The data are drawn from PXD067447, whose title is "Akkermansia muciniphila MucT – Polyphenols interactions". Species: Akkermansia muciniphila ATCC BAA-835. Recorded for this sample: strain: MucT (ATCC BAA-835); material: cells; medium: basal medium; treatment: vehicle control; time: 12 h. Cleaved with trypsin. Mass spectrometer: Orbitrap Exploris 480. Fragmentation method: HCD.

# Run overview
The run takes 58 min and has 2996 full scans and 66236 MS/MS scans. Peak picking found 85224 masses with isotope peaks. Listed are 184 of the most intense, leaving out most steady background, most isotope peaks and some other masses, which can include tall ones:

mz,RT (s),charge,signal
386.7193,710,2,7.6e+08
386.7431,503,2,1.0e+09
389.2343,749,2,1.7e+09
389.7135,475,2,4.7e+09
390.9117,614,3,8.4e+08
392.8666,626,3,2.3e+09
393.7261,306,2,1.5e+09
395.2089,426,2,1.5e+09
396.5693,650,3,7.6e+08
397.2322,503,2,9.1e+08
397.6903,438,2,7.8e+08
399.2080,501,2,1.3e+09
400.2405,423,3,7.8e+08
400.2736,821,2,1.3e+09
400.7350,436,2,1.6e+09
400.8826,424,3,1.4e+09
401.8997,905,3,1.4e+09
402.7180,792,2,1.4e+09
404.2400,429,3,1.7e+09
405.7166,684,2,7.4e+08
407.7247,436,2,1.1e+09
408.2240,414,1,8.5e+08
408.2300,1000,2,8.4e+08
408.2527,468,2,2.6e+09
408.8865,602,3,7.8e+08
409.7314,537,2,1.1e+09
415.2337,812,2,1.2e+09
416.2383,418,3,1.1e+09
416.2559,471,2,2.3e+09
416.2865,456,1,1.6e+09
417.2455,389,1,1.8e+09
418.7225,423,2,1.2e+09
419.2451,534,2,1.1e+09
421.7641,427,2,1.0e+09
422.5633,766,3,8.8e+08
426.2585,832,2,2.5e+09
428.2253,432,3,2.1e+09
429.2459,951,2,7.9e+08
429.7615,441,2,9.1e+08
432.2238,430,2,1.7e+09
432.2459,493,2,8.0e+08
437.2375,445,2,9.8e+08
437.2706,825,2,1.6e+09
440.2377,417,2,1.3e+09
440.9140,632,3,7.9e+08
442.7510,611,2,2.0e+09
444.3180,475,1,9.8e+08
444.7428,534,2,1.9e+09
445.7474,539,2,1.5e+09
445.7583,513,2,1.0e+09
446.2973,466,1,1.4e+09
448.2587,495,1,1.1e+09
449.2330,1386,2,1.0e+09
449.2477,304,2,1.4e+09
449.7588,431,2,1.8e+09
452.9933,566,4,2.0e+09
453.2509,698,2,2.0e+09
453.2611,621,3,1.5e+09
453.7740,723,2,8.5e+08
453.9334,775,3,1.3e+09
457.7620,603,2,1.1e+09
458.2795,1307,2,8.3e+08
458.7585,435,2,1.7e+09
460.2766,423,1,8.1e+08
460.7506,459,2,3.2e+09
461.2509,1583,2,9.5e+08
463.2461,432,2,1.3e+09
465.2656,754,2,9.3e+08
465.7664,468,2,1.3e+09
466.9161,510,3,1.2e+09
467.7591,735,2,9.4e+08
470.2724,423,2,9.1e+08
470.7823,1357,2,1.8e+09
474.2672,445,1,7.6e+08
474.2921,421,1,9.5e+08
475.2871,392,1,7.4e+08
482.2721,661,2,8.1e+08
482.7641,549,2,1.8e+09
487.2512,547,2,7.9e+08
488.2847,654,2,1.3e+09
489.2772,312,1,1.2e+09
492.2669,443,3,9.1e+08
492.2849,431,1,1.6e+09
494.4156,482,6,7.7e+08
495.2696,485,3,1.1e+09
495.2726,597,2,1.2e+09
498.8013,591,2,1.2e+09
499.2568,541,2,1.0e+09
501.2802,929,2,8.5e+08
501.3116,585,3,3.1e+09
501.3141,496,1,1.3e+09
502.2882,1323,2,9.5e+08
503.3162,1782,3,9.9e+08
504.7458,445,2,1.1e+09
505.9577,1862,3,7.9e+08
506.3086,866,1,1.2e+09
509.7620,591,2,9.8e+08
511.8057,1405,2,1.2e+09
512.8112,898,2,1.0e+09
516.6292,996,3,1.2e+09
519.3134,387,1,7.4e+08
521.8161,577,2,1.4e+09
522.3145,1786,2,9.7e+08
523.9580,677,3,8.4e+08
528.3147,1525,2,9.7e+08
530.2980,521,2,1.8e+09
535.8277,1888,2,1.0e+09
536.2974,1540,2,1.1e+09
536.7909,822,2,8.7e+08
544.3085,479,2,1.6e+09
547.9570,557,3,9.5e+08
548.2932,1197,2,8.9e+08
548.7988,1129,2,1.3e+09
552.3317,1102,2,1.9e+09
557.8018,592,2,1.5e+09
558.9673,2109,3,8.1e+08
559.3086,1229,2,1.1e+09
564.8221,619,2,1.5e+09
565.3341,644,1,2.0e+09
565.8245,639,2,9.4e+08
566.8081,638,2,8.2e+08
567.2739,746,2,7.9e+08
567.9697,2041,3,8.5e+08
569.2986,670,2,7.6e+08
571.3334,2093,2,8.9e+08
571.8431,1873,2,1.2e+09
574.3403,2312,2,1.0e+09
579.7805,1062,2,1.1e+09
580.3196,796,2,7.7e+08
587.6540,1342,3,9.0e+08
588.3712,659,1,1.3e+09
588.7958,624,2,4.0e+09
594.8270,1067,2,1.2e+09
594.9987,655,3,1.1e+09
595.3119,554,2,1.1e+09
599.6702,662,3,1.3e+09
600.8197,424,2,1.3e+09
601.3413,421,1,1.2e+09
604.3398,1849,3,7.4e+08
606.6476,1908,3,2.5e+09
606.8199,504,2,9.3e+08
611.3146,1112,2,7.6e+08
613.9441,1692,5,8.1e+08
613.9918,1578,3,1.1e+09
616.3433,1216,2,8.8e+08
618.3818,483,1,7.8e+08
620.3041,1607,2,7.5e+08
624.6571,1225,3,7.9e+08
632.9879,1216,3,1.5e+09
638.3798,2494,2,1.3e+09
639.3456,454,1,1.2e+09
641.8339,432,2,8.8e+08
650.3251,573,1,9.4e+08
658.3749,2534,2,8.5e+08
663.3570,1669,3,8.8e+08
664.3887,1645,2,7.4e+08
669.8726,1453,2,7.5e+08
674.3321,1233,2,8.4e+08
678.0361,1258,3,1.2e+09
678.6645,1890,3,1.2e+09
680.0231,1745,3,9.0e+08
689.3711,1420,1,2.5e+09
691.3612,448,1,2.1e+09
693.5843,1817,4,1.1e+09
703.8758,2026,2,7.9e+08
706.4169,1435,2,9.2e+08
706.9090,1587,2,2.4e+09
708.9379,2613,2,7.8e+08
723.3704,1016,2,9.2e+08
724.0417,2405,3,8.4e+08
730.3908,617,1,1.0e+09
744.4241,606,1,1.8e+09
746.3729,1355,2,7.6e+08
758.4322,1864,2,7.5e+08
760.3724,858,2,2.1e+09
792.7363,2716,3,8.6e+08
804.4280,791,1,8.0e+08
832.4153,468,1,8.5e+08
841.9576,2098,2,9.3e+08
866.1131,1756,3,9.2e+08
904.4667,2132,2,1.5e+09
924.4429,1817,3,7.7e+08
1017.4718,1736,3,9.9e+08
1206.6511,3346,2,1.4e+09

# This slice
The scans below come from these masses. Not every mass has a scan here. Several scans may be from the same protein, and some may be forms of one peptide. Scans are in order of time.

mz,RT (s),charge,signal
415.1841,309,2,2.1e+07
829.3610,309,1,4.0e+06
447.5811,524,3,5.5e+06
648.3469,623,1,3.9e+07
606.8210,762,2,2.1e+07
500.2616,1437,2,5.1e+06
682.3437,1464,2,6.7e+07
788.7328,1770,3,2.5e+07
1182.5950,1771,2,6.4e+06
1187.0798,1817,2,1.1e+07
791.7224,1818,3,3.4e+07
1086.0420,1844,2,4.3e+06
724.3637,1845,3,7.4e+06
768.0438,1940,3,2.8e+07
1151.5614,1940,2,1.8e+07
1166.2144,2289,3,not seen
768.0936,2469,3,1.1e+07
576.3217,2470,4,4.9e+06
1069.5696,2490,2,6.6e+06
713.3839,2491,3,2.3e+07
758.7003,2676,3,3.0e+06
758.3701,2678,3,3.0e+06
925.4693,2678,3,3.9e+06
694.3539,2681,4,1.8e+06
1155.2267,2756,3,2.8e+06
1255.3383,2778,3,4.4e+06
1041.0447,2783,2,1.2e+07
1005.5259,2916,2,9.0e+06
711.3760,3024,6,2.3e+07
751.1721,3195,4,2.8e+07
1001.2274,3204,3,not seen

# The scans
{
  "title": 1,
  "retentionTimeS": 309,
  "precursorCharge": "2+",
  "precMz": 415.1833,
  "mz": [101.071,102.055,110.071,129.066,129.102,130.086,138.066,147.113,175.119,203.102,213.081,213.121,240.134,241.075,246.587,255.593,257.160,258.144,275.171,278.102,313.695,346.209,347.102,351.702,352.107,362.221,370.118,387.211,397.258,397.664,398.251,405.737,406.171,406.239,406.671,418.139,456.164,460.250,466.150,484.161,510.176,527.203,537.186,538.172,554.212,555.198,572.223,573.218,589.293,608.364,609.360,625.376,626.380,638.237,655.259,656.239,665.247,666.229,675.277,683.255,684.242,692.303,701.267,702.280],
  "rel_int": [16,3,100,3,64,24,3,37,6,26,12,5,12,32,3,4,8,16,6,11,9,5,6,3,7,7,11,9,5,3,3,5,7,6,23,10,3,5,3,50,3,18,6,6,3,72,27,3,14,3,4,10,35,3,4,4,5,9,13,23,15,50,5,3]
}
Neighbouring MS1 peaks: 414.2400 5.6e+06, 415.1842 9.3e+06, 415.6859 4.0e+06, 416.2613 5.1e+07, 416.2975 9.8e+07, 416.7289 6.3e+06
ID: HCENAQK
Reliability: 0.99
Competing matches: none close
Protein: O-acetylhomoserine/O-acetylserine sulfhydrylase (Amuc_0790, B2UQ89)
Peaks accounted for:
m/z 147.11: y1
m/z 275.17: y2
m/z 346.21: y3
m/z 460.25: y4
m/z 589.29: y5
m/z 692.30: y6
m/z 241.08: b2
m/z 370.12: b3
m/z 484.16: b4
m/z 555.20: b5
m/z 278.10: b5^2
m/z 683.26: b6
m/z 129.10: y1-H2O
m/z 130.09: y1-NH3
m/z 257.16: y2-H2O
m/z 258.14: y2-NH3
m/z 675.28: y6-NH3
m/z 352.11: b3-H2O
m/z 466.15: b4-H2O
m/z 537.19: b5-H2O
m/z 538.17: b5-NH3
m/z 665.25: b6-H2O
m/z 666.23: b6-NH3
m/z 213.08: a2
m/z 456.16: a4
m/z 527.20: a5
m/z 655.26: a6
m/z 406.67: prec-NH3^2
m/z 347.10: int. CEN
m/z 418.14: int. CENA
m/z 101.07: immonium Q
m/z 102.06: immonium E
m/z 110.07: immonium H

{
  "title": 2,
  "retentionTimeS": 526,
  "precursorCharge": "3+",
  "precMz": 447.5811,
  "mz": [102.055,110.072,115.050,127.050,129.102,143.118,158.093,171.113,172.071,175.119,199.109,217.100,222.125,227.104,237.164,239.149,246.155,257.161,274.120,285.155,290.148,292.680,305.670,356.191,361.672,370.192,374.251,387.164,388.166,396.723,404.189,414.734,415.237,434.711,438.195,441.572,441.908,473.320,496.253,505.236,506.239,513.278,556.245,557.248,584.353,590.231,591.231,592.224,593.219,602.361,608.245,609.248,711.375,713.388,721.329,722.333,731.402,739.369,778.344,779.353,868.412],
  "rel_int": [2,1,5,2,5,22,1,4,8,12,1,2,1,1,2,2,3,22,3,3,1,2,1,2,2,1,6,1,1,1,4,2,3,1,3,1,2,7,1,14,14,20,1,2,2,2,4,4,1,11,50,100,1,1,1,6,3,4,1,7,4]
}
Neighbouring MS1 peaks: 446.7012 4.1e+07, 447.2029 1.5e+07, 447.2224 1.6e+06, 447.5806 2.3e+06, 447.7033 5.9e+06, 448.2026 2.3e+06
ID: LQNPTNEAVARK
Reliability: 0.65
Competing matches: LQNPTNAEVARK (confidence 0.25)
Two adjacent residues could be the other way round.
Protein: O-acetylhomoserine/O-acetylserine sulfhydrylase (Amuc_0790, B2UQ89), if the peptide is right
Peaks accounted for under the best match:
m/z 374.25: y3
m/z 473.32: y4
m/z 237.16: y4^2
m/z 356.19: b3
m/z 868.41: b8
m/z 129.10: y1-H2O
m/z 779.35: b7-H2O
m/z 441.57: prec-H2O^3
m/z 441.91: prec-NH3^3
m/z 102.06: immonium E
Looks chimeric with: GGGICTNDR [z=2] - b2 115.05, b3 172.07, y1 175.12, b4 285.16, y2 290.15, b5 388.17, y3 404.19, y4 505.24, y5 608.25, y6 721.33

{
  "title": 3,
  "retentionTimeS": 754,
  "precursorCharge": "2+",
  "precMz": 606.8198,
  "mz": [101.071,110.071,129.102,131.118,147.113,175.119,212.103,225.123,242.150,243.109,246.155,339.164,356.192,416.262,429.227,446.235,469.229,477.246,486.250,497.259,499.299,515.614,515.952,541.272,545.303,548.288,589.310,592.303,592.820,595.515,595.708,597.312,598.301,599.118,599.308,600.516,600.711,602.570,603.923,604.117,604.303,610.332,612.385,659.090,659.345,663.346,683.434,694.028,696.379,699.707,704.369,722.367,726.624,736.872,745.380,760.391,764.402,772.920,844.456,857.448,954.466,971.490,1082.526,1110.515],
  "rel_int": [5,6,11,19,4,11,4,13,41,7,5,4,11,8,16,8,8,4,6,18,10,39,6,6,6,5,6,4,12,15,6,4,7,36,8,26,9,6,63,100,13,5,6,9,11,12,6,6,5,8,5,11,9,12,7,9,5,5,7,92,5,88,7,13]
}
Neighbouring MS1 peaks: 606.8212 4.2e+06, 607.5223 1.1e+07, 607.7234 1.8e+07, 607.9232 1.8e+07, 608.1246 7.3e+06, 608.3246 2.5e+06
ID: LQNPTNEAVAR
Reliability: 0.99
Competing matches: none close
Protein: O-acetylhomoserine/O-acetylserine sulfhydrylase (Amuc_0790, B2UQ89)
Peaks accounted for:
m/z 175.12: y1
m/z 246.16: y2
m/z 416.26: y4
m/z 545.30: y5
m/z 659.35: y6
m/z 760.39: y7
m/z 857.45: y8
m/z 429.23: y8^2
m/z 971.49: y9
m/z 486.25: y9^2
m/z 242.15: b2
m/z 356.19: b3
m/z 954.47: y9-NH3
m/z 477.25: y9-H2O^2
m/z 1082.53: y10-NH3
m/z 541.27: y10-H2O^2
m/z 225.12: b2-NH3
m/z 339.16: b3-NH3
m/z 598.30: prec-NH3^2
m/z 101.07: immonium Q

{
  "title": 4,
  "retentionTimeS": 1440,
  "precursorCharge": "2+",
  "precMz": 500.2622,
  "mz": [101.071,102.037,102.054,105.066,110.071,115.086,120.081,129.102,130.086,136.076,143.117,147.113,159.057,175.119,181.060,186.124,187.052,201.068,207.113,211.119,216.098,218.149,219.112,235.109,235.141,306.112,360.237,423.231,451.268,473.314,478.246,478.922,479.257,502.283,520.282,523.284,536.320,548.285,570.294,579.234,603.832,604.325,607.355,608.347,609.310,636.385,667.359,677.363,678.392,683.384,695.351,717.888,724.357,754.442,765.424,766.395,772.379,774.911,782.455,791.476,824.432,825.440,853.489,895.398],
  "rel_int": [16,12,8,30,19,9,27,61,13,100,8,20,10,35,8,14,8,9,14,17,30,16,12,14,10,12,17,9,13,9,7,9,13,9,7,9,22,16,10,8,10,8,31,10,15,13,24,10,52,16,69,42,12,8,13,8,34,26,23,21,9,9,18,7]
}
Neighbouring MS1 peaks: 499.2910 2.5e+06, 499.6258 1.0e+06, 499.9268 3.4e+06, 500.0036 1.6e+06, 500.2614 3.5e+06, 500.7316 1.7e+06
ID: ARYWFTR
Reliability: 0.99
Competing matches: none close
Protein: Sel1 domain protein repeat-containing protein (Amuc_0241, B2UMD5)
Peaks accounted for:
m/z 175.12: y1
m/z 423.23: y3
m/z 609.31: y4
m/z 772.38: y5
m/z 724.36: b5
m/z 211.12: b2-NH3
m/z 120.08: immonium F
m/z 136.08: immonium Y

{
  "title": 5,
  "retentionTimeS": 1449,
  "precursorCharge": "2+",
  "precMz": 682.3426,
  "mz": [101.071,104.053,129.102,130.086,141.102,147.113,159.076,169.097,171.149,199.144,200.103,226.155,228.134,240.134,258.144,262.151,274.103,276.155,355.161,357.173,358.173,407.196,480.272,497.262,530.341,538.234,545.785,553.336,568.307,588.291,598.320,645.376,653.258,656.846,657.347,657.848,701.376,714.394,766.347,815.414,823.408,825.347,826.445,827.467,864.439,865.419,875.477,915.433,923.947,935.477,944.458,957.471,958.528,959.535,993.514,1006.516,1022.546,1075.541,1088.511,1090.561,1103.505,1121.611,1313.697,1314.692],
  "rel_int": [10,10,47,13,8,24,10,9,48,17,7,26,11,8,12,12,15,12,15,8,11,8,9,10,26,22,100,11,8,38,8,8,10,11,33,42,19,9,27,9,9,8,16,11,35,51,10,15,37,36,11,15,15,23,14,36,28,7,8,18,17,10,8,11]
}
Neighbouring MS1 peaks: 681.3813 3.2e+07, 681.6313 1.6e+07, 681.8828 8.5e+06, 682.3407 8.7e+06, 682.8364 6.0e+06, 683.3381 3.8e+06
ID: ASAQAAYLPAMNR
Reliability: 0.99
Competing matches: none close
Protein: Sel1 domain protein repeat-containing protein (Amuc_0241, B2UMD5)
Peaks accounted for:
m/z 588.29: y5
m/z 701.38: y6
m/z 864.44: y7
m/z 935.48: y8
m/z 1006.52: y9
m/z 159.08: b2
m/z 358.17: b4
m/z 101.07: immonium Q
m/z 104.05: immonium M

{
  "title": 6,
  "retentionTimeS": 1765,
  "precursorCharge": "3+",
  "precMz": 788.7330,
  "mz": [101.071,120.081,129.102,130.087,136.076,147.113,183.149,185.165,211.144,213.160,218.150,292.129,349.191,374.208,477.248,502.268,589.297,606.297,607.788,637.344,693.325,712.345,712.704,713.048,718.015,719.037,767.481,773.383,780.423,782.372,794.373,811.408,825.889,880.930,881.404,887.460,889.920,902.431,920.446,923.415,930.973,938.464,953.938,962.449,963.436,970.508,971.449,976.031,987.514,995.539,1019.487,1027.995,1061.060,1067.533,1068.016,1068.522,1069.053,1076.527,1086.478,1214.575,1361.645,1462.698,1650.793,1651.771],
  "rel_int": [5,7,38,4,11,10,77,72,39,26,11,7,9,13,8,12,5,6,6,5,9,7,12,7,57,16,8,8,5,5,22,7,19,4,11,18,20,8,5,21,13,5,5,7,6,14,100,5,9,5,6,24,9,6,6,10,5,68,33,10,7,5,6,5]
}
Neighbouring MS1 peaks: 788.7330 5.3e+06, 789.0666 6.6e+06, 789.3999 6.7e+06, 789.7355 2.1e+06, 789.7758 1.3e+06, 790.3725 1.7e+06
ID: VLPIYQSTTFKYETSEQMAK
Reliability: 0.99
Competing matches: none close
Protein: O-acetylhomoserine/O-acetylserine sulfhydrylase (Amuc_0790, B2UQ89)
Peaks accounted for:
m/z 147.11: y1
m/z 218.15: y2
m/z 349.19: y3
m/z 477.25: y4
m/z 606.30: y5
m/z 693.33: y6
m/z 794.37: y7
m/z 923.42: y8
m/z 1086.48: y9
m/z 1214.58: y10
m/z 607.79: y10^2
m/z 1361.65: y11
m/z 1462.70: y12
m/z 782.37: y13^2
m/z 825.89: y14^2
m/z 889.92: y15^2
m/z 971.45: y16^2
m/z 1028.00: y17^2
m/z 1076.53: y18^2
m/z 718.02: y18^3
m/z 213.16: b2
m/z 129.10: y1-H2O
m/z 130.09: y1-NH3
m/z 881.40: y15-NH3^2
m/z 962.45: y16-H2O^2
m/z 1019.49: y17-NH3^2
m/z 1068.02: y18-NH3^2
m/z 185.17: a2
m/z 183.15: int. LP-CO
m/z 211.14: int. LP
m/z 292.13: int. YQ
m/z 374.21: int. PIY
m/z 502.27: int. PIYQ
m/z 589.30: int. PIYQS
m/z 101.07: immonium Q
m/z 120.08: immonium F
m/z 136.08: immonium Y
m/z 1068.52: y18-NH3^2+i

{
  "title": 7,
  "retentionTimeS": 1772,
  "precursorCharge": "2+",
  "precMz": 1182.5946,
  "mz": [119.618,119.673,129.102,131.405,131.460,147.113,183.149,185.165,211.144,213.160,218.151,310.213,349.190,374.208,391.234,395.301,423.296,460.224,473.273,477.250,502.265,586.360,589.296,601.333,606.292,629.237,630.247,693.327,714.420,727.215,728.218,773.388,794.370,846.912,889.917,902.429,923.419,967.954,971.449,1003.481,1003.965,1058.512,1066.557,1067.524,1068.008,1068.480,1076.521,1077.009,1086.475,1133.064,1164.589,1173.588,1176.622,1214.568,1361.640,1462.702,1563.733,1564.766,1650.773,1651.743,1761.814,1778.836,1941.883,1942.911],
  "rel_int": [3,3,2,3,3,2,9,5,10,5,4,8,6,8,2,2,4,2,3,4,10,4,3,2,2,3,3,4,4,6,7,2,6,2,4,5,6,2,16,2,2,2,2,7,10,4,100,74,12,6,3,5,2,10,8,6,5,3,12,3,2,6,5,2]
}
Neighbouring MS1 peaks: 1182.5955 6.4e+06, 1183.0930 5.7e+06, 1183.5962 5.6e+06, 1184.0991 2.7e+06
The same neutral mass as scan 6, in a different charge state and at about the same time. The peaks in common include that scan's y8, y9, y10, y11, y12, y15^2, y16^2 and y18^2.
ID: VLPIYQSTTFKYETSEQMAK
Reliability: 0.99
Competing matches: none close
Protein: O-acetylhomoserine/O-acetylserine sulfhydrylase (Amuc_0790, B2UQ89)
Peaks accounted for:
m/z 147.11: y1
m/z 218.15: y2
m/z 349.19: y3
m/z 477.25: y4
m/z 606.29: y5
m/z 693.33: y6
m/z 794.37: y7
m/z 923.42: y8
m/z 1086.48: y9
m/z 1214.57: y10
m/z 1361.64: y11
m/z 1462.70: y12
m/z 1563.73: y13
m/z 1650.77: y14
m/z 1778.84: y15
m/z 889.92: y15^2
m/z 1941.88: y16
m/z 971.45: y16^2
m/z 1076.52: y18^2
m/z 1133.06: y19^2
m/z 213.16: b2
m/z 310.21: b3
m/z 423.30: b4
m/z 586.36: b5
m/z 714.42: b6
m/z 129.10: y1-H2O
m/z 460.22: y4-NH3
m/z 1068.48: y9-H2O
m/z 1761.81: y15-NH3
m/z 1067.52: y18-H2O^2
m/z 1068.01: y18-NH3^2
m/z 185.17: a2
m/z 395.30: a4
m/z 1173.59: prec-H2O^2
m/z 183.15: int. LP-CO
m/z 211.14: int. LP
m/z 374.21: int. PIY
m/z 502.27: int. PIYQ
m/z 589.30: int. PIYQS

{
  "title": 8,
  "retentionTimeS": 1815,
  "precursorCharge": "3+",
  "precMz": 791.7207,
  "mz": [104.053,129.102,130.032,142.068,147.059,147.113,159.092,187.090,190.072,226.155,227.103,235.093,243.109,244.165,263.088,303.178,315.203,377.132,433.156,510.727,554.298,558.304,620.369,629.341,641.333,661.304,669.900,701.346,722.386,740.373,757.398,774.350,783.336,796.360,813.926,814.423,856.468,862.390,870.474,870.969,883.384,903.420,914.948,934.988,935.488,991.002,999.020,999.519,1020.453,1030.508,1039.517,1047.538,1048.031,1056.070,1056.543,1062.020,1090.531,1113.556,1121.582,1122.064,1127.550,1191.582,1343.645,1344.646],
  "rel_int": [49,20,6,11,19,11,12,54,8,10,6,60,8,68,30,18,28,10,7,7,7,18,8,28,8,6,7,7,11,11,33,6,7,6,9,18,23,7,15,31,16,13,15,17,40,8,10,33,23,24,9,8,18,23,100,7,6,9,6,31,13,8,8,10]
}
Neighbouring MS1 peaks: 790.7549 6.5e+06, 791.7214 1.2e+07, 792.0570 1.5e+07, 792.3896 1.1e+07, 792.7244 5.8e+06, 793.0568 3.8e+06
ID: MMNQELRPETLC[+71.0371]VQAGWAPK
Reliability: 0.90
Competing matches: none close
Protein: O-acetylhomoserine/O-acetylserine sulfhydrylase (Amuc_0790, B2UQ89)
Peaks accounted for:
m/z 147.11: y1
m/z 244.17: y2
m/z 315.20: y3
m/z 558.30: y5
m/z 629.34: y6
m/z 757.40: y7
m/z 856.47: y8
m/z 1030.51: y9
m/z 813.93: y14^2
m/z 870.47: y15^2
m/z 934.99: y16^2
m/z 999.02: y17^2
m/z 263.09: b2
m/z 377.13: b3
m/z 903.42: b7
m/z 1343.65: b11
m/z 129.10: y1-H2O
m/z 226.16: y2-H2O
m/z 740.37: y7-NH3
m/z 235.09: a2
m/z 227.10: int. PE
m/z 243.11: int. NQ
m/z 104.05: immonium M
m/z 159.09: immonium W
m/z 1344.65: b11+i

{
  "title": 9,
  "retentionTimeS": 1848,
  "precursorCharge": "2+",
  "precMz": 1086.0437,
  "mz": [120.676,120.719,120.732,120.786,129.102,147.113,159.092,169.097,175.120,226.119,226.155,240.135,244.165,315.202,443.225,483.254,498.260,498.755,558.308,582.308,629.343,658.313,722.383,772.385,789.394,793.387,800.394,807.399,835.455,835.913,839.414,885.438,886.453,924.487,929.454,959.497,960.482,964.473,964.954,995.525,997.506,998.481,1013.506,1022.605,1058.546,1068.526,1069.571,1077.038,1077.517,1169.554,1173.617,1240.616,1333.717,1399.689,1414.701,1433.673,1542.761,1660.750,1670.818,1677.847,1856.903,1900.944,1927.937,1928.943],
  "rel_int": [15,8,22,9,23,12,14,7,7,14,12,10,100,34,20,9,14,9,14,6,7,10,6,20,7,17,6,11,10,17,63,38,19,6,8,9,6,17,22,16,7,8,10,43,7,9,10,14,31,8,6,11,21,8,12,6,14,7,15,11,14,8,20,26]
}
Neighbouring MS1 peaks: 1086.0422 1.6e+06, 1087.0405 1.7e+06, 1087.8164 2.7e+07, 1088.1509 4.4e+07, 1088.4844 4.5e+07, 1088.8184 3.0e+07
Relative to scan 8, this peptide measures about 202.07 Da lighter. The peaks in common include that scan's y1, y2, y3, y5 and y6.
ID: MNQELRPETLCVQAGWAPK
Reliability: 0.99
Competing matches: none close
Protein: O-acetylhomoserine/O-acetylserine sulfhydrylase (Amuc_0790, B2UQ89)
Peaks accounted for:
m/z 147.11: y1
m/z 244.17: y2
m/z 315.20: y3
m/z 558.31: y5
m/z 629.34: y6
m/z 959.50: y9
m/z 1173.62: y11
m/z 1399.69: y13
m/z 772.39: b6
m/z 998.48: b8
m/z 658.31: b11^2
m/z 1414.70: b12
m/z 1542.76: b13
m/z 807.40: b14^2
m/z 1670.82: b15
m/z 835.91: b15^2
m/z 1856.90: b16
m/z 1927.94: b17
m/z 964.47: b17^2
m/z 129.10: y1-H2O
m/z 226.16: y2-H2O
m/z 1077.04: prec-H2O^2
m/z 1077.52: prec-NH3^2
m/z 159.09: immonium W
m/z 1928.94: b17+i

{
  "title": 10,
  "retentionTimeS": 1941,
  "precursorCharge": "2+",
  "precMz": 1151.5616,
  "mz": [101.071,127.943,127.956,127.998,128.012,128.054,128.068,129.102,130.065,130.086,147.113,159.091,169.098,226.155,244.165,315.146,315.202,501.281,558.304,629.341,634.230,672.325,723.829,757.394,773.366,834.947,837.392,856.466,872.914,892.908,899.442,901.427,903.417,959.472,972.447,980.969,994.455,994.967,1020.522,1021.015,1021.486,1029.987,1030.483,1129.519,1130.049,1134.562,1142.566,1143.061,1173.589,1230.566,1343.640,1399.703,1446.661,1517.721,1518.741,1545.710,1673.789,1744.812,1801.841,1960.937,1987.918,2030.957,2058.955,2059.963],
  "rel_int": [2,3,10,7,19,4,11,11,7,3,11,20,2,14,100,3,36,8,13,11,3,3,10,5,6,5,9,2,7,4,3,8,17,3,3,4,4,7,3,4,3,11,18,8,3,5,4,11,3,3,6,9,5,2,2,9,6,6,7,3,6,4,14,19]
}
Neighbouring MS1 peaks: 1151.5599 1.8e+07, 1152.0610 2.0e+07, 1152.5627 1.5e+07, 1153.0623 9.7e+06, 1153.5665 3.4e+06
Against scan 8, the neutral mass is about 71.03 Da lighter. The peaks in common include that scan's b11, y1, y2, y3, y5, y6, y7 and y8. Shifted by that mass, divided by the ion's charge: scan 8's y9 to 959.47, y15^2 to 834.95.
ID: MMNQELRPETLCVQAGWAPK
Reliability: 0.99
Competing matches: none close
Protein: O-acetylhomoserine/O-acetylserine sulfhydrylase (Amuc_0790, B2UQ89)
Peaks accounted for:
m/z 147.11: y1
m/z 244.17: y2
m/z 315.20: y3
m/z 501.28: y4
m/z 558.30: y5
m/z 629.34: y6
m/z 757.39: y7
m/z 856.47: y8
m/z 959.47: y9
m/z 1399.70: y13
m/z 834.95: y15^2
m/z 1020.52: y18^2
m/z 634.23: b5
m/z 903.42: b7
m/z 1129.52: b9
m/z 1230.57: b10
m/z 1343.64: b11
m/z 672.33: b11^2
m/z 1446.66: b12
m/z 723.83: b12^2
m/z 1545.71: b13
m/z 773.37: b13^2
m/z 1673.79: b14
m/z 837.39: b14^2
m/z 1744.81: b15
m/z 872.91: b15^2
m/z 1801.84: b16
m/z 901.43: b16^2
m/z 1987.92: b17
m/z 994.46: b17^2
m/z 2058.96: b18
m/z 1029.99: b18^2
m/z 129.10: y1-H2O
m/z 130.09: y1-NH3
m/z 226.16: y2-H2O
m/z 892.91: b16-NH3^2
m/z 1517.72: a13
m/z 2030.96: a18
m/z 1142.57: prec-H2O^2
m/z 1143.06: prec-NH3^2
m/z 169.10: int. AP
m/z 315.15: int. AGW
m/z 101.07: immonium Q
m/z 159.09: immonium W
m/z 1021.02: y18^2+i
m/z 1030.48: b18^2+i
m/z 2059.96: b18+i

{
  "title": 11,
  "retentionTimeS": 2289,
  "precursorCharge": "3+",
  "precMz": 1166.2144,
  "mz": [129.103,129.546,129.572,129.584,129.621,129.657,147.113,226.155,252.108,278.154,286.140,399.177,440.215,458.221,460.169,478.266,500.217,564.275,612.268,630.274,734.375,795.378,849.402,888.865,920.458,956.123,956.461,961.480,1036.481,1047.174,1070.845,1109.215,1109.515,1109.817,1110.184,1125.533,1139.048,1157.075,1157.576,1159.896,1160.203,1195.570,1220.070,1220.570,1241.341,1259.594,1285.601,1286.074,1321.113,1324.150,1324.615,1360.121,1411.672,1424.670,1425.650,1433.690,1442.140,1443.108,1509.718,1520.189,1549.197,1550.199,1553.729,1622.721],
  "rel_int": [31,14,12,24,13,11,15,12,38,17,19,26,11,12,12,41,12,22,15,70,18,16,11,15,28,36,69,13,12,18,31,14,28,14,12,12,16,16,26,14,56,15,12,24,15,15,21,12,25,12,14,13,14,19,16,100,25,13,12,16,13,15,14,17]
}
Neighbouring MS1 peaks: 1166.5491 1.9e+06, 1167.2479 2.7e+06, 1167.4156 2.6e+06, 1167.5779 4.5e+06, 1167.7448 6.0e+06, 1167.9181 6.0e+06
ID: VADATGDPKAMYMLAQVYYTRGDEAQGDSLMK as its M+1 isotope
Reliability: 0.90
Competing matches: none close
Protein: Sel1 domain protein repeat-containing protein (Amuc_0241, B2UMD5)
Peaks accounted for:
m/z 147.11: y1
m/z 278.15: y2
m/z 478.27: y4
m/z 1220.07: y21^2
m/z 1285.60: y22^2
m/z 1321.11: y23^2
m/z 1433.69: y25^2
m/z 1070.85: y29^3
m/z 286.14: b3
m/z 458.22: b5
m/z 630.27: b7
m/z 1220.57: b12
m/z 1259.59: b23^2
m/z 129.10: y1-H2O
m/z 1424.67: y25-H2O^2
m/z 440.22: b5-H2O
m/z 612.27: b7-H2O
m/z 1036.48: b19-NH3^2
m/z 1160.20: prec-NH3^3

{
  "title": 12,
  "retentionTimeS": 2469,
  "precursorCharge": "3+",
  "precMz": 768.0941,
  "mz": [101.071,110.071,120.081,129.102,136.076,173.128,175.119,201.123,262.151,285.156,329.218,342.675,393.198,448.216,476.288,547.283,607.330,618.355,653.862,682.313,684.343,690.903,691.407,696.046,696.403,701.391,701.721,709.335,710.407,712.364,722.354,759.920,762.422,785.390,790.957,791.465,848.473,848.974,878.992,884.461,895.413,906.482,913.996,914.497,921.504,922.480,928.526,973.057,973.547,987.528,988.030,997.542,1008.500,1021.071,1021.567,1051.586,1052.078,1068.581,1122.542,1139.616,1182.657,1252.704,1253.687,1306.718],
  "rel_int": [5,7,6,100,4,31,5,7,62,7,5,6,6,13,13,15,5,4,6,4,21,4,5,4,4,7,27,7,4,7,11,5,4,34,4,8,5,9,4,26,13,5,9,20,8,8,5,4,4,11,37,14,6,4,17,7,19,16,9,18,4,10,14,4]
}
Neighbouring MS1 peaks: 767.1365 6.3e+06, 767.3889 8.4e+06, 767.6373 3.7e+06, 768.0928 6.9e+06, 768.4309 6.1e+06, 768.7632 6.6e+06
ID: SIKFMDSLKLAAIVTHVADSR
Reliability: 0.99
Competing matches: none close
Protein: O-acetylhomoserine/O-acetylserine sulfhydrylase (Amuc_0790, B2UQ89)
Peaks accounted for:
m/z 175.12: y1
m/z 262.15: y2
m/z 448.22: y4
m/z 547.28: y5
m/z 684.34: y6
m/z 342.68: y6^2
m/z 785.39: y7
m/z 393.20: y7^2
m/z 884.46: y8
m/z 997.54: y9
m/z 1068.58: y10
m/z 1139.62: y11
m/z 1252.70: y12
m/z 690.90: y13^2
m/z 790.96: y15^2
m/z 848.47: y16^2
m/z 914.00: y17^2
m/z 987.53: y18^2
m/z 201.12: b2
m/z 329.22: b3
m/z 476.29: b4
m/z 607.33: b5
m/z 722.35: b6
m/z 922.48: b8
m/z 1021.07: b19^2
m/z 701.39: b13-NH3^2
m/z 173.13: a2
m/z 762.42: prec-NH3^3
m/z 110.07: immonium H
m/z 120.08: immonium F
m/z 691.41: y13^2+i
m/z 791.47: y15^2+i
m/z 848.97: y16^2+i

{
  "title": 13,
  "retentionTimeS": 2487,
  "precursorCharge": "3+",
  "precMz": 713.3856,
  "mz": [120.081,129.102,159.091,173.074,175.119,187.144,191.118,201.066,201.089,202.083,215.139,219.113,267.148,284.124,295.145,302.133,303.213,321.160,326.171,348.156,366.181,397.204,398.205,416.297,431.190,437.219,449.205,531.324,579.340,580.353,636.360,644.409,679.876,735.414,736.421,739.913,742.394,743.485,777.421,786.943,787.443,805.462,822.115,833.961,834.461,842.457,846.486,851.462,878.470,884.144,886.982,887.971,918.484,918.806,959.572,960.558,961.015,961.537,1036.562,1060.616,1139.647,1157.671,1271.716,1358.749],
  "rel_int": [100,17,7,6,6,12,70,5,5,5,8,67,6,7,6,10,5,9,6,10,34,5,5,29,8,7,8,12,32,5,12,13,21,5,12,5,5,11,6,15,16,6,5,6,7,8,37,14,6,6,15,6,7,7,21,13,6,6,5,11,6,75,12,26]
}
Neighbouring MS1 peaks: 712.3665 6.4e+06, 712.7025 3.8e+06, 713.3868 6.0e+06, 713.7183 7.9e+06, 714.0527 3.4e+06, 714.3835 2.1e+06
ID: AFFAETISNPTLCVLDIRK
Reliability: 0.99
Competing matches: none close
Protein: O-acetylhomoserine/O-acetylserine sulfhydrylase (Amuc_0790, B2UQ89)
Peaks accounted for:
m/z 303.21: y2
m/z 416.30: y3
m/z 531.32: y4
m/z 644.41: y5
m/z 846.49: y7
m/z 959.57: y8
m/z 1060.62: y9
m/z 1157.67: y10
m/z 579.34: y10^2
m/z 1271.72: y11
m/z 636.36: y11^2
m/z 1358.75: y12
m/z 679.88: y12^2
m/z 736.42: y13^2
m/z 786.94: y14^2
m/z 851.46: y15^2
m/z 886.98: y16^2
m/z 219.11: b2
m/z 366.18: b3
m/z 437.22: b4
m/z 129.10: y1-H2O
m/z 842.46: y15-H2O^2
m/z 878.47: y16-NH3^2
m/z 191.12: a2
m/z 187.14: int. TI-CO
m/z 202.08: int. SN
m/z 215.14: int. TI
m/z 267.15: int. FF-CO
m/z 284.12: int. AET-H2O
m/z 295.15: int. FF
m/z 302.13: int. AET
m/z 348.16: int. FAE
m/z 449.21: int. FAET
m/z 120.08: immonium F
m/z 787.44: y14^2+i

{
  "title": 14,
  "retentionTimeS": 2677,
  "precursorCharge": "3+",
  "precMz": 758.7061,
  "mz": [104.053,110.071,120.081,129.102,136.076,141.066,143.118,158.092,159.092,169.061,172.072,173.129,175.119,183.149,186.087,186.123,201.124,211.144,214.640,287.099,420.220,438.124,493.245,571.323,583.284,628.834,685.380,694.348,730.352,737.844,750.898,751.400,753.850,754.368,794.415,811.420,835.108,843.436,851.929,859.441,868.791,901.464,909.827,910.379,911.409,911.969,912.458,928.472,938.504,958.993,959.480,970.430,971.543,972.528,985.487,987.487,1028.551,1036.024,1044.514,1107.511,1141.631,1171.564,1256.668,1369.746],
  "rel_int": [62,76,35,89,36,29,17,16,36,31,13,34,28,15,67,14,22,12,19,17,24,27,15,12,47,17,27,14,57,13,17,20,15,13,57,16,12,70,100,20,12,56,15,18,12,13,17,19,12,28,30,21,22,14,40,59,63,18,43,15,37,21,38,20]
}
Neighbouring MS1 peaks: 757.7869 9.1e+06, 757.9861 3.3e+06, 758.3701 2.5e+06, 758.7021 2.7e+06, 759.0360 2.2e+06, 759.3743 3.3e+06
ID: ANNGDVDSMLDLGKLFYTGSR as its M+1 isotope
Reliability: 0.98
Competing matches: none close
Protein: Sel1 domain protein repeat-containing protein (Amuc_0241, B2UMD5)
Peaks accounted for:
m/z 175.12: y1
m/z 420.22: y4
m/z 583.28: y5
m/z 730.35: y6
m/z 843.44: y7
m/z 1028.55: y9
m/z 1141.63: y10
m/z 571.32: y10^2
m/z 1256.67: y11
m/z 628.83: y11^2
m/z 1369.75: y12
m/z 685.38: y12^2
m/z 750.90: y13^2
m/z 794.42: y14^2
m/z 851.93: y15^2
m/z 901.46: y16^2
m/z 987.49: y18^2
m/z 1044.51: y19^2
m/z 186.09: b2
m/z 169.06: b2-NH3
m/z 158.09: a2
m/z 172.07: int. NG
m/z 186.12: int. GK
m/z 287.10: int. NGD
m/z 104.05: immonium M
m/z 120.08: immonium F
m/z 136.08: immonium Y
m/z 751.40: y13^2+i

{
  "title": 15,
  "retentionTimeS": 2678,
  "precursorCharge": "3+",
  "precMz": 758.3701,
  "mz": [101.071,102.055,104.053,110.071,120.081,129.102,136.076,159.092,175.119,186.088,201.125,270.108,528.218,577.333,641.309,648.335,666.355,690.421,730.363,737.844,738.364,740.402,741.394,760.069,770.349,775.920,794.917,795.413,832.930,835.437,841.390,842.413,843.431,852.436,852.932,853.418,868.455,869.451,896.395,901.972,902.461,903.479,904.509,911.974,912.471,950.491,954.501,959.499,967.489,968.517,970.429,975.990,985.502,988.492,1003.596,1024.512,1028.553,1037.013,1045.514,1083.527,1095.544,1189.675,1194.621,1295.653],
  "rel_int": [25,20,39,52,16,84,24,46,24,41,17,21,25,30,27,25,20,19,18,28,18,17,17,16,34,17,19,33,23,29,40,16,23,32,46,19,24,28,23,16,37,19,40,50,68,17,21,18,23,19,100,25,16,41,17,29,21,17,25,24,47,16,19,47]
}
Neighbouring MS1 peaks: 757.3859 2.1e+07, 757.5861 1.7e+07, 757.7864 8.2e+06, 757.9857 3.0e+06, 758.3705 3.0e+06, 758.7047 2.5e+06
ID: ANNGDVDSMLDLGKLFYTGSR
Reliability: 0.70
Competing matches: other (confidence 0.30)
Protein: Sel1 domain protein repeat-containing protein (Amuc_0241, B2UMD5), if the peptide is right
Peaks accounted for:
m/z 175.12: y1
m/z 843.43: y7
m/z 1028.55: y9
m/z 186.09: b2
m/z 954.50: y8-NH3
m/z 104.05: immonium M
m/z 120.08: immonium F
m/z 136.08: immonium Y
Looks chimeric with: STMHALEAEIQSANAAITVAKDDLNYTR [z=4] - b6 641.31, y5 666.36, b7 770.35, b8 841.39, b9 970.43, y8 1024.51, y9 1095.54, y10 1194.62, y11 1295.65

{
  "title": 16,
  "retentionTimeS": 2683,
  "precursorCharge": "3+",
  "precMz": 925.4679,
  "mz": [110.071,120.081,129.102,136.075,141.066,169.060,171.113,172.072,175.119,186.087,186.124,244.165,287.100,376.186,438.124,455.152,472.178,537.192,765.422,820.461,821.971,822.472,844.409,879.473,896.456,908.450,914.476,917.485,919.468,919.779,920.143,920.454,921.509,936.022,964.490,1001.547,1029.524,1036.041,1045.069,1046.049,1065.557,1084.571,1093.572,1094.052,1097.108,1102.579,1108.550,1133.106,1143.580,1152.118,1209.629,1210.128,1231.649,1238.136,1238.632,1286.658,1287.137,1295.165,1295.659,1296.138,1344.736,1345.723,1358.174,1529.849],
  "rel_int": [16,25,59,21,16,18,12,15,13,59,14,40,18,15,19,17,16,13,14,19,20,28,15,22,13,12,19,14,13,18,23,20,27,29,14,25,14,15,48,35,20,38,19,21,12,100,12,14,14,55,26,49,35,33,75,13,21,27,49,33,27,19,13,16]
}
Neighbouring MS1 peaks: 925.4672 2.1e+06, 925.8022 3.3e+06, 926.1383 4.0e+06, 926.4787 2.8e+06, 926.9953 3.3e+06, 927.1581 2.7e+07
ID: ANNGDVDSMLDLGKLFYTGSRLYPK
Reliability: 0.99
Competing matches: none close
Protein: Sel1 domain protein repeat-containing protein (Amuc_0241, B2UMD5)
Peaks accounted for:
m/z 244.17: y2
m/z 820.46: y7
m/z 921.51: y8
m/z 1084.57: y9
m/z 1231.65: y10
m/z 1344.74: y11
m/z 1529.85: y13
m/z 765.42: y13^2
m/z 821.97: y14^2
m/z 879.47: y15^2
m/z 936.02: y16^2
m/z 1001.55: y17^2
m/z 1045.07: y18^2
m/z 1102.58: y19^2
m/z 1152.12: y20^2
m/z 1209.63: y21^2
m/z 1238.14: y22^2
m/z 1295.17: y23^2
m/z 186.09: b2
m/z 472.18: b5
m/z 129.10: y1-H2O
m/z 1036.04: y18-H2O^2
m/z 1093.57: y19-H2O^2
m/z 1094.05: y19-NH3^2
m/z 1143.58: y20-NH3^2
m/z 1286.66: y23-NH3^2
m/z 169.06: b2-NH3
m/z 455.15: b5-NH3
m/z 919.47: prec-H2O^3
m/z 919.78: prec-NH3^3
m/z 171.11: int. LG
m/z 172.07: int. NG
m/z 186.12: int. GK
m/z 287.10: int. NGD
m/z 120.08: immonium F
m/z 136.08: immonium Y
m/z 822.47: y14^2+i
m/z 1210.13: y21^2+i
m/z 1238.63: y22^2+i
m/z 1295.66: y23^2+i

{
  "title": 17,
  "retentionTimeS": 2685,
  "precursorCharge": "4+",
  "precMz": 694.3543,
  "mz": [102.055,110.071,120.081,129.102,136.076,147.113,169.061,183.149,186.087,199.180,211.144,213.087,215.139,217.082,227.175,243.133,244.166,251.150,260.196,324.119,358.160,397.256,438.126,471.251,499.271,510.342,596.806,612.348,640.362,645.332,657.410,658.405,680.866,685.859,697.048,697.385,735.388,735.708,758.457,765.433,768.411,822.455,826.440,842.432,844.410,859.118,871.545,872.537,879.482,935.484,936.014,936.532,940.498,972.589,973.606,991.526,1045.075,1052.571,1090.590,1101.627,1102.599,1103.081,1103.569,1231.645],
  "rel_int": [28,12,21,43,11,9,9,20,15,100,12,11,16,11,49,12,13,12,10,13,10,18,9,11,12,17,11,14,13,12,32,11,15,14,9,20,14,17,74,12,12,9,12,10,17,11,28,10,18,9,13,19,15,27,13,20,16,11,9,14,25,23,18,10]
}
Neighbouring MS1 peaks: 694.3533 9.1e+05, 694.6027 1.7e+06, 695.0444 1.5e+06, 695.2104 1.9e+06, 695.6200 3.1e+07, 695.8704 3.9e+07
The same neutral mass as scan 16, in a different charge state and at about the same time. The peaks in common include that scan's b2, y2, y10, y13^2, y15^2, y16^2 and y18^2.
ID: ANNGDVDSMLDLGKLFYTGSRLYPK
Reliability: 0.90
Competing matches: none close
Protein: Sel1 domain protein repeat-containing protein (Amuc_0241, B2UMD5)
Peaks accounted for:
m/z 147.11: y1
m/z 244.17: y2
m/z 1231.65: y10
m/z 765.43: y13^2
m/z 879.48: y15^2
m/z 936.01: y16^2
m/z 1045.08: y18^2
m/z 697.05: y18^3
m/z 735.39: y19^3
m/z 768.41: y20^3
m/z 186.09: b2
m/z 844.41: b23^3
m/z 129.10: y1-H2O
m/z 169.06: b2-NH3
m/z 120.08: immonium F
m/z 136.08: immonium Y
m/z 697.39: y18^3+i

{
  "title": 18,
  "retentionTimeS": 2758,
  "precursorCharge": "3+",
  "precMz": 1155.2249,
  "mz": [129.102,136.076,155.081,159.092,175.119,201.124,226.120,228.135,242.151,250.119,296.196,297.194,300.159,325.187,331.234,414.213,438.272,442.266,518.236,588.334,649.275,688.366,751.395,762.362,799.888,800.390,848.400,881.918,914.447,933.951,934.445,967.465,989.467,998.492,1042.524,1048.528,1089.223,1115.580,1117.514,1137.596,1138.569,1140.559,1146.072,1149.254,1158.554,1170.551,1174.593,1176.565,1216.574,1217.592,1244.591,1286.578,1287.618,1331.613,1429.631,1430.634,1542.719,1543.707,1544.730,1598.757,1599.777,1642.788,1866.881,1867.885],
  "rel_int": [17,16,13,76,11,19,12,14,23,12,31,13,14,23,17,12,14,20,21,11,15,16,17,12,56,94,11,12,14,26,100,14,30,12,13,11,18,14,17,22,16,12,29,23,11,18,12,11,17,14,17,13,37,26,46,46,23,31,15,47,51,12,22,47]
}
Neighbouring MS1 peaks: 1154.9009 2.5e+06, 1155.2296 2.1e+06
ID: VAEFLQGQEDVAWINYPGLSSNEYYELAQK as its M+2 isotope
Reliability: 0.80
Competing matches: VAEFLQGQEDVAWIN[+0.9840]YPGLSSNEYYELAQK as its M+1 isotope (confidence 0.05)
A deamidated peptide is hard to tell from a heavier isotope of the unmodified one.
Protein: O-acetylhomoserine/O-acetylserine sulfhydrylase (Amuc_0790, B2UQ89)
Peaks accounted for under the best match:
m/z 588.33: y5
m/z 751.40: y6
m/z 914.45: y7
m/z 1244.59: y10
m/z 1331.61: y11
m/z 1598.76: y14
m/z 799.89: y14^2
m/z 300.16: b3
m/z 688.37: b6
m/z 1117.51: b10
m/z 1216.57: b11
m/z 1287.62: b12
m/z 129.10: y1-H2O
m/z 442.27: y4-NH3
m/z 1286.58: y22-NH3^2
m/z 414.21: int. WIN
m/z 136.08: immonium Y
m/z 159.09: immonium W
m/z 800.39: y14^2+i

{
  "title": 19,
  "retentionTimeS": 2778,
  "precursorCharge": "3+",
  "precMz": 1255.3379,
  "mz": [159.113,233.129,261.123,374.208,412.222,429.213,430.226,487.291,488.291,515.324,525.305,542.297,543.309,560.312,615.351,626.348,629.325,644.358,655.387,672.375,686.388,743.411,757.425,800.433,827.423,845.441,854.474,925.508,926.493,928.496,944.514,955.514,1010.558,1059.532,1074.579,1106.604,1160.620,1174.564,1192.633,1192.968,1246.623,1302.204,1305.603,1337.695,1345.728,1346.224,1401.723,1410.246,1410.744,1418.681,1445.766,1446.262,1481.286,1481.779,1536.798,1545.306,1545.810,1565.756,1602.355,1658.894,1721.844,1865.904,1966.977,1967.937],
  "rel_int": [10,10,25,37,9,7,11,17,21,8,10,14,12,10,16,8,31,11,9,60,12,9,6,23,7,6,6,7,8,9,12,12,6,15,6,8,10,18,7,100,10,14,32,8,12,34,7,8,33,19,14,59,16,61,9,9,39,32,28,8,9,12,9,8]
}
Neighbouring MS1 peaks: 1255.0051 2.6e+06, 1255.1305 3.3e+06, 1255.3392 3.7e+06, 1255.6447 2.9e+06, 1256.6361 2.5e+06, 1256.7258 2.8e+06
ID: SVPYLLQAAESGNLTAQ[+0.9840]GLLAFKYRDGLGVPQDAAK as its M+1 isotope
Reliability: 0.70
Competing matches: SVPYLLQAAESGNLTAQGLLAFKYRDGLGVPQ[+0.9840]DAAK as its M+1 isotope (confidence 0.10); SVPYLLQAAESGNLTAQGLLAFKYRDGLGVPQDAAK as its M+2 isotope (confidence 0.05); other (confidence 0.15)
A deamidated peptide is hard to tell from a heavier isotope of the unmodified one.
Protein: Sel1 domain protein repeat-containing protein (Amuc_0241, B2UMD5)
Peaks accounted for under the best match:
m/z 629.33: y6
m/z 955.51: y10
m/z 1074.58: y20^2
m/z 1160.62: y22^2
m/z 1346.22: y26^2
m/z 1410.74: y27^2
m/z 1446.26: y28^2
m/z 1481.78: y29^2
m/z 1545.81: y30^2
m/z 1602.36: y31^2
m/z 1658.89: y32^2
m/z 1192.97: y34^3
m/z 560.31: b5
m/z 1337.70: y26-NH3^2
m/z 1401.72: y27-H2O^2
m/z 1536.80: y30-H2O^2
m/z 429.21: b4-H2O
m/z 542.30: b5-H2O
m/z 655.39: b6-H2O
m/z 854.47: b8-H2O
m/z 925.51: b9-H2O
m/z 926.49: b9-NH3
m/z 1481.29: b28-NH3^2
m/z 159.11: a2
m/z 374.21: int. PYL
m/z 615.35: int. PYLLQ
m/z 686.39: int. PYLLQA

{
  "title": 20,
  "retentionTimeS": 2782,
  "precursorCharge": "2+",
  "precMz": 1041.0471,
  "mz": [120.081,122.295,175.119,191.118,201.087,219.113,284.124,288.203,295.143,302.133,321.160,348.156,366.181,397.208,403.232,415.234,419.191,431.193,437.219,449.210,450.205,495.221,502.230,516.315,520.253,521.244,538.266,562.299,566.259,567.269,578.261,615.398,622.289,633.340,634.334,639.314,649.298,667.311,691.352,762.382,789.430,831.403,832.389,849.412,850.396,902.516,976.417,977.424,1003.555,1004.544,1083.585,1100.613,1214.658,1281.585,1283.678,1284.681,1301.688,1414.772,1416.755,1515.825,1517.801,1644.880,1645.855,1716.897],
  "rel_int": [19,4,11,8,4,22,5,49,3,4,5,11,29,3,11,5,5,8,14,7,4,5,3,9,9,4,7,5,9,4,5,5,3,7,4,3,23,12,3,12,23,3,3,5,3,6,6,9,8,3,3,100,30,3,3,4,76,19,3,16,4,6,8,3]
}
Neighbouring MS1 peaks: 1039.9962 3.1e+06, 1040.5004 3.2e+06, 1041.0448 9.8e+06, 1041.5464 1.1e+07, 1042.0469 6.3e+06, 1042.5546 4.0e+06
Compared with scan 13, the neutral mass is about 57.06 Da lighter. Recurring here: scan 13's b2, b3 and b4. Shifted by that mass: that scan's y7 to 789.43 (y6 here), y8 to 902.52 (y7 here), y9 to 1003.56 (y8 here), y10 to 1100.61 (y9 here), y11 to 1214.66 (y10 here).
ID: AFFAETISNPTLC[+71.0371]VLDIR
Reliability: 0.75
Competing matches: other (confidence 0.25)
Protein: O-acetylhomoserine/O-acetylserine sulfhydrylase (Amuc_0790, B2UQ89), if the peptide is right
Peaks accounted for:
m/z 175.12: y1
m/z 288.20: y2
m/z 403.23: y3
m/z 516.32: y4
m/z 789.43: y6
m/z 902.52: y7
m/z 1003.56: y8
m/z 1100.61: y9
m/z 1214.66: y10
m/z 1301.69: y11
m/z 1414.77: y12
m/z 1515.83: y13
m/z 219.11: b2
m/z 366.18: b3
m/z 437.22: b4
m/z 566.26: b5
m/z 667.31: b6
m/z 1083.59: y9-NH3
m/z 1283.68: y11-H2O
m/z 649.30: b6-H2O
m/z 762.38: b7-H2O
m/z 849.41: b8-H2O
m/z 191.12: a2
m/z 538.27: a5
m/z 639.31: a6
m/z 201.09: int. AE
m/z 284.12: int. AET-H2O
m/z 295.14: int. FF
m/z 302.13: int. AET
m/z 348.16: int. FAE
m/z 495.22: int. FFAE
m/z 502.23: int. C[+71.0371]VLD
m/z 120.08: immonium F
m/z 1284.68: y11-H2O+i

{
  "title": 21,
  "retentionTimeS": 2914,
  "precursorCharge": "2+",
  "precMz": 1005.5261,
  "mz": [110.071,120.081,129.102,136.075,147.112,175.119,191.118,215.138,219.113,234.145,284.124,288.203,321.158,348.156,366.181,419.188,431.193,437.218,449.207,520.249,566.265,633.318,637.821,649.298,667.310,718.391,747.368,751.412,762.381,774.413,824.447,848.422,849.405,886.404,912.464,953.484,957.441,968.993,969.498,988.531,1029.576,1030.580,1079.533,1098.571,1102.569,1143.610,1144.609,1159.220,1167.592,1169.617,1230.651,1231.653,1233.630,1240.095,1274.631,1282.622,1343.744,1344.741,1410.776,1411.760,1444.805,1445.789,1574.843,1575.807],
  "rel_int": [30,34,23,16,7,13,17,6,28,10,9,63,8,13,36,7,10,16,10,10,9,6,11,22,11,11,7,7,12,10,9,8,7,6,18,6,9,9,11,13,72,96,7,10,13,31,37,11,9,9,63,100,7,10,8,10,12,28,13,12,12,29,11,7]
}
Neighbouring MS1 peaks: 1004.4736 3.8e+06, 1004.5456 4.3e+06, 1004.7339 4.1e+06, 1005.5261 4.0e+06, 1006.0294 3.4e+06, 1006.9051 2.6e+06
Compared with scan 13, this peptide measures about 128.10 Da lighter. The peaks in common include scan 13's b2, b3 and b4. Shifted by that mass: scan 13's y2 to 175.12 (y1 here), y3 to 288.20 (y2 here), y7 to 718.39 (y6 here), y10 to 1029.58 (y9 here), y11 to 1143.61 (y10 here).
ID: AFFAETISNPTLCVLDIR
Reliability: 0.99
Competing matches: none close
Protein: O-acetylhomoserine/O-acetylserine sulfhydrylase (Amuc_0790, B2UQ89)
Peaks accounted for:
m/z 175.12: y1
m/z 288.20: y2
m/z 718.39: y6
m/z 1029.58: y9
m/z 1143.61: y10
m/z 1230.65: y11
m/z 1343.74: y12
m/z 219.11: b2
m/z 366.18: b3
m/z 437.22: b4
m/z 566.27: b5
m/z 667.31: b6
m/z 649.30: b6-H2O
m/z 762.38: b7-H2O
m/z 1274.63: b12-H2O
m/z 191.12: a2
m/z 215.14: int. TI
m/z 348.16: int. FAE
m/z 431.19: int. CVLD
m/z 120.08: immonium F
m/z 1144.61: y10+i

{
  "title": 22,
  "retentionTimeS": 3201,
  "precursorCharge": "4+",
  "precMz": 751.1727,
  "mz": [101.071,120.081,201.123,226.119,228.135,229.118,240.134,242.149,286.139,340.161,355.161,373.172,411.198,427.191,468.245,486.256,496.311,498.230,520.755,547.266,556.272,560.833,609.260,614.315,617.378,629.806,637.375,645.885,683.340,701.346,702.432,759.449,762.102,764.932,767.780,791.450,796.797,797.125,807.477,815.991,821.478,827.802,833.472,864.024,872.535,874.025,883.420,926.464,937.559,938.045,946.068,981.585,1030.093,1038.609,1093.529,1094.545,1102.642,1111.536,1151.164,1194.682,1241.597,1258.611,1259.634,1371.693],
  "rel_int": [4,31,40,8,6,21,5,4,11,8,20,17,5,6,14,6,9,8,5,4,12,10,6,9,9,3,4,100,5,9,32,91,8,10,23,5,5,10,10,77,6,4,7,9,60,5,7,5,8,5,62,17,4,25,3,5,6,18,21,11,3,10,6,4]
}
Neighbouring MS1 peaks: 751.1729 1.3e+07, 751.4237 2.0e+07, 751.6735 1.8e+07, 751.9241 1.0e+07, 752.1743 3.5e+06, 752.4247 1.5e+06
ID: DLGSIQSPQNAFLLNLGLETLHLRVPR
Reliability: 0.99
Competing matches: none close
Protein: O-acetylhomoserine/O-acetylserine sulfhydrylase (Amuc_0790, B2UQ89)
Peaks accounted for:
m/z 496.31: y8^2
m/z 560.83: y9^2
m/z 617.38: y10^2
m/z 645.89: y11^2
m/z 702.43: y12^2
m/z 759.45: y13^2
m/z 815.99: y14^2
m/z 872.54: y15^2
m/z 946.07: y16^2
m/z 981.59: y17^2
m/z 1038.61: y18^2
m/z 1102.64: y19^2
m/z 1151.16: y20^2
m/z 767.78: y20^3
m/z 1194.68: y21^2
m/z 796.80: y21^3
m/z 229.12: b2
m/z 286.14: b3
m/z 373.17: b4
m/z 486.26: b5
m/z 614.32: b6
m/z 701.35: b7
m/z 926.46: b9
m/z 1111.54: b11
m/z 1258.61: b12
m/z 1371.69: b13
m/z 637.38: y11-NH3^2
m/z 807.48: y14-NH3^2
m/z 864.02: y15-NH3^2
m/z 937.56: y16-NH3^2
m/z 1030.09: y18-NH3^2
m/z 355.16: b4-H2O
m/z 468.25: b5-H2O
m/z 683.34: b7-H2O
m/z 1093.53: b11-H2O
m/z 201.12: a2
m/z 226.12: int. PQ
m/z 228.14: int. LN
m/z 242.15: int. IQ
m/z 340.16: int. PQN
m/z 411.20: int. PQNA
m/z 427.19: int. SPQN
m/z 101.07: immonium Q
m/z 120.08: immonium F
m/z 797.13: y21^3+i

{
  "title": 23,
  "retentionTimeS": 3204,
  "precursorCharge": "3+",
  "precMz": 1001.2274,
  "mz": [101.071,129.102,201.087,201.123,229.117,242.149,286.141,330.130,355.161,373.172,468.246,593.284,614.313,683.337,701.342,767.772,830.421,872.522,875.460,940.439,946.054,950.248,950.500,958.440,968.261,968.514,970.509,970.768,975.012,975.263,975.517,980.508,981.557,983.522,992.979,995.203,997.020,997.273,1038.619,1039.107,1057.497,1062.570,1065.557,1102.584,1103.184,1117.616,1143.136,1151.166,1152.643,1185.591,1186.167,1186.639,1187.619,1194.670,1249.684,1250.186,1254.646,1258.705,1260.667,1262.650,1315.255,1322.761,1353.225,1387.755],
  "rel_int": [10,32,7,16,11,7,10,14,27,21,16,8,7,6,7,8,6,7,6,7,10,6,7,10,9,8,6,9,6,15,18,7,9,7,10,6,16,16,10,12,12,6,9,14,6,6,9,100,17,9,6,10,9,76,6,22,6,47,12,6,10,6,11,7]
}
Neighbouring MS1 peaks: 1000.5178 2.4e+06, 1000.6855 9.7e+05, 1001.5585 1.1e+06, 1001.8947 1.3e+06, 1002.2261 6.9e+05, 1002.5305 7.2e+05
Same neutral mass as scan 22, at another charge and at about the same time. Recurring here: that scan's b4, b6, b7, y15^2, y16^2, y18^2, y20^2 and y21^2.
ID: DLGSIQSPQNAFLLNLGLETLHLRVPR
Reliability: 0.90
Competing matches: none close
Protein: O-acetylhomoserine/O-acetylserine sulfhydrylase (Amuc_0790, B2UQ89)
Peaks accounted for:
m/z 872.52: y15^2
m/z 946.05: y16^2
m/z 1038.62: y18^2
m/z 1151.17: y20^2
m/z 1194.67: y21^2
m/z 1258.71: y22^2
m/z 1315.26: y23^2
m/z 229.12: b2
m/z 286.14: b3
m/z 373.17: b4
m/z 614.31: b6
m/z 701.34: b7
m/z 1186.17: y21-NH3^2
m/z 1249.68: y22-H2O^2
m/z 1250.19: y22-NH3^2
m/z 355.16: b4-H2O
m/z 468.25: b5-H2O
m/z 683.34: b7-H2O
m/z 201.12: a2
m/z 995.20: prec-H2O^3
m/z 242.15: int. IQ
m/z 101.07: immonium Q

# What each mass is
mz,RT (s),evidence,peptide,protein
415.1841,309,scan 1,HCENAQK,O-acetylhomoserine/O-acetylserine sulfhydrylase (B2UQ89)
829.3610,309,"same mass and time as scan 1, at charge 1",HCENAQK,O-acetylhomoserine/O-acetylserine sulfhydrylase (B2UQ89)
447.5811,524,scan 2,LQNPTNEAVARK (uncertain),"O-acetylhomoserine/O-acetylserine sulfhydrylase (B2UQ89), if the peptide is right"
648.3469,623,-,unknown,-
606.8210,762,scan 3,LQNPTNEAVAR,O-acetylhomoserine/O-acetylserine sulfhydrylase (B2UQ89)
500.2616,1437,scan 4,ARYWFTR,Sel1 domain protein repeat-containing protein (B2UMD5)
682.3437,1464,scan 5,ASAQAAYLPAMNR,Sel1 domain protein repeat-containing protein (B2UMD5)
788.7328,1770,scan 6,VLPIYQSTTFKYETSEQMAK,O-acetylhomoserine/O-acetylserine sulfhydrylase (B2UQ89)
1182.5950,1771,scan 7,VLPIYQSTTFKYETSEQMAK,O-acetylhomoserine/O-acetylserine sulfhydrylase (B2UQ89)
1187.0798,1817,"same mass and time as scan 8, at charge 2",MMNQELRPETLC[+71.0371]VQAGWAPK,O-acetylhomoserine/O-acetylserine sulfhydrylase (B2UQ89)
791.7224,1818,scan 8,MMNQELRPETLC[+71.0371]VQAGWAPK,O-acetylhomoserine/O-acetylserine sulfhydrylase (B2UQ89)
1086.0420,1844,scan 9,MNQELRPETLCVQAGWAPK,O-acetylhomoserine/O-acetylserine sulfhydrylase (B2UQ89)
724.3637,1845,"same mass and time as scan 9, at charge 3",MNQELRPETLCVQAGWAPK,O-acetylhomoserine/O-acetylserine sulfhydrylase (B2UQ89)
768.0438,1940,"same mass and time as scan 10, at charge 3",MMNQELRPETLCVQAGWAPK,O-acetylhomoserine/O-acetylserine sulfhydrylase (B2UQ89)
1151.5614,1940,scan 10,MMNQELRPETLCVQAGWAPK,O-acetylhomoserine/O-acetylserine sulfhydrylase (B2UQ89)
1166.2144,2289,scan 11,VADATGDPKAMYMLAQVYYTRGDEAQGDSLMK as its M+1 isotope,Sel1 domain protein repeat-containing protein (B2UMD5)
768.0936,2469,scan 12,SIKFMDSLKLAAIVTHVADSR,O-acetylhomoserine/O-acetylserine sulfhydrylase (B2UQ89)
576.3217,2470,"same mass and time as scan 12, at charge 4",SIKFMDSLKLAAIVTHVADSR,O-acetylhomoserine/O-acetylserine sulfhydrylase (B2UQ89)
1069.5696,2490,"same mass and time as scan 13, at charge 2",AFFAETISNPTLCVLDIRK,O-acetylhomoserine/O-acetylserine sulfhydrylase (B2UQ89)
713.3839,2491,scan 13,AFFAETISNPTLCVLDIRK,O-acetylhomoserine/O-acetylserine sulfhydrylase (B2UQ89)
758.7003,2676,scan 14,ANNGDVDSMLDLGKLFYTGSR as its M+1 isotope,Sel1 domain protein repeat-containing protein (B2UMD5)
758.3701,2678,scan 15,ANNGDVDSMLDLGKLFYTGSR (uncertain),"Sel1 domain protein repeat-containing protein (B2UMD5), if the peptide is right"
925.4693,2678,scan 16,ANNGDVDSMLDLGKLFYTGSRLYPK,Sel1 domain protein repeat-containing protein (B2UMD5)
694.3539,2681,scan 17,ANNGDVDSMLDLGKLFYTGSRLYPK,Sel1 domain protein repeat-containing protein (B2UMD5)
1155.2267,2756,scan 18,VAEFLQGQEDVAWINYPGLSSNEYYELAQK as its M+2 isotope (uncertain),O-acetylhomoserine/O-acetylserine sulfhydrylase (B2UQ89)
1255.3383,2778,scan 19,SVPYLLQAAESGNLTAQ[+0.9840]GLLAFKYRDGLGVPQDAAK as its M+1 isotope (uncertain),Sel1 domain protein repeat-containing protein (B2UMD5)
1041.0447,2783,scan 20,AFFAETISNPTLC[+71.0371]VLDIR (uncertain),"O-acetylhomoserine/O-acetylserine sulfhydrylase (B2UQ89), if the peptide is right"
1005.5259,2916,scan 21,AFFAETISNPTLCVLDIR,O-acetylhomoserine/O-acetylserine sulfhydrylase (B2UQ89)
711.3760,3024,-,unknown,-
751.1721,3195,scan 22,DLGSIQSPQNAFLLNLGLETLHLRVPR,O-acetylhomoserine/O-acetylserine sulfhydrylase (B2UQ89)
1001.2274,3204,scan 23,DLGSIQSPQNAFLLNLGLETLHLRVPR,O-acetylhomoserine/O-acetylserine sulfhydrylase (B2UQ89)

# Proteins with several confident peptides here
- Scans 1, 3, 6, 7, 8, 9, 10, 12, 13, 18, 21, 22 and 23: 10 peptides of O-acetylhomoserine/O-acetylserine sulfhydrylase (Amuc_0790, B2UQ89). These scans cover residues 4-23, 29-48, 62-72, 154-172, 275-338 and 360-380 of its 433 residues. Scans 2 and 20 may belong here too.
- Scans 4, 5, 11, 14, 16, 17 and 19: 6 peptides of Sel1 domain protein repeat-containing protein (Amuc_0241, B2UMD5). These scans cover residues 95-119, 124-130, 203-238 and 354-398 of its 480 residues. Scan 15 may belong here too.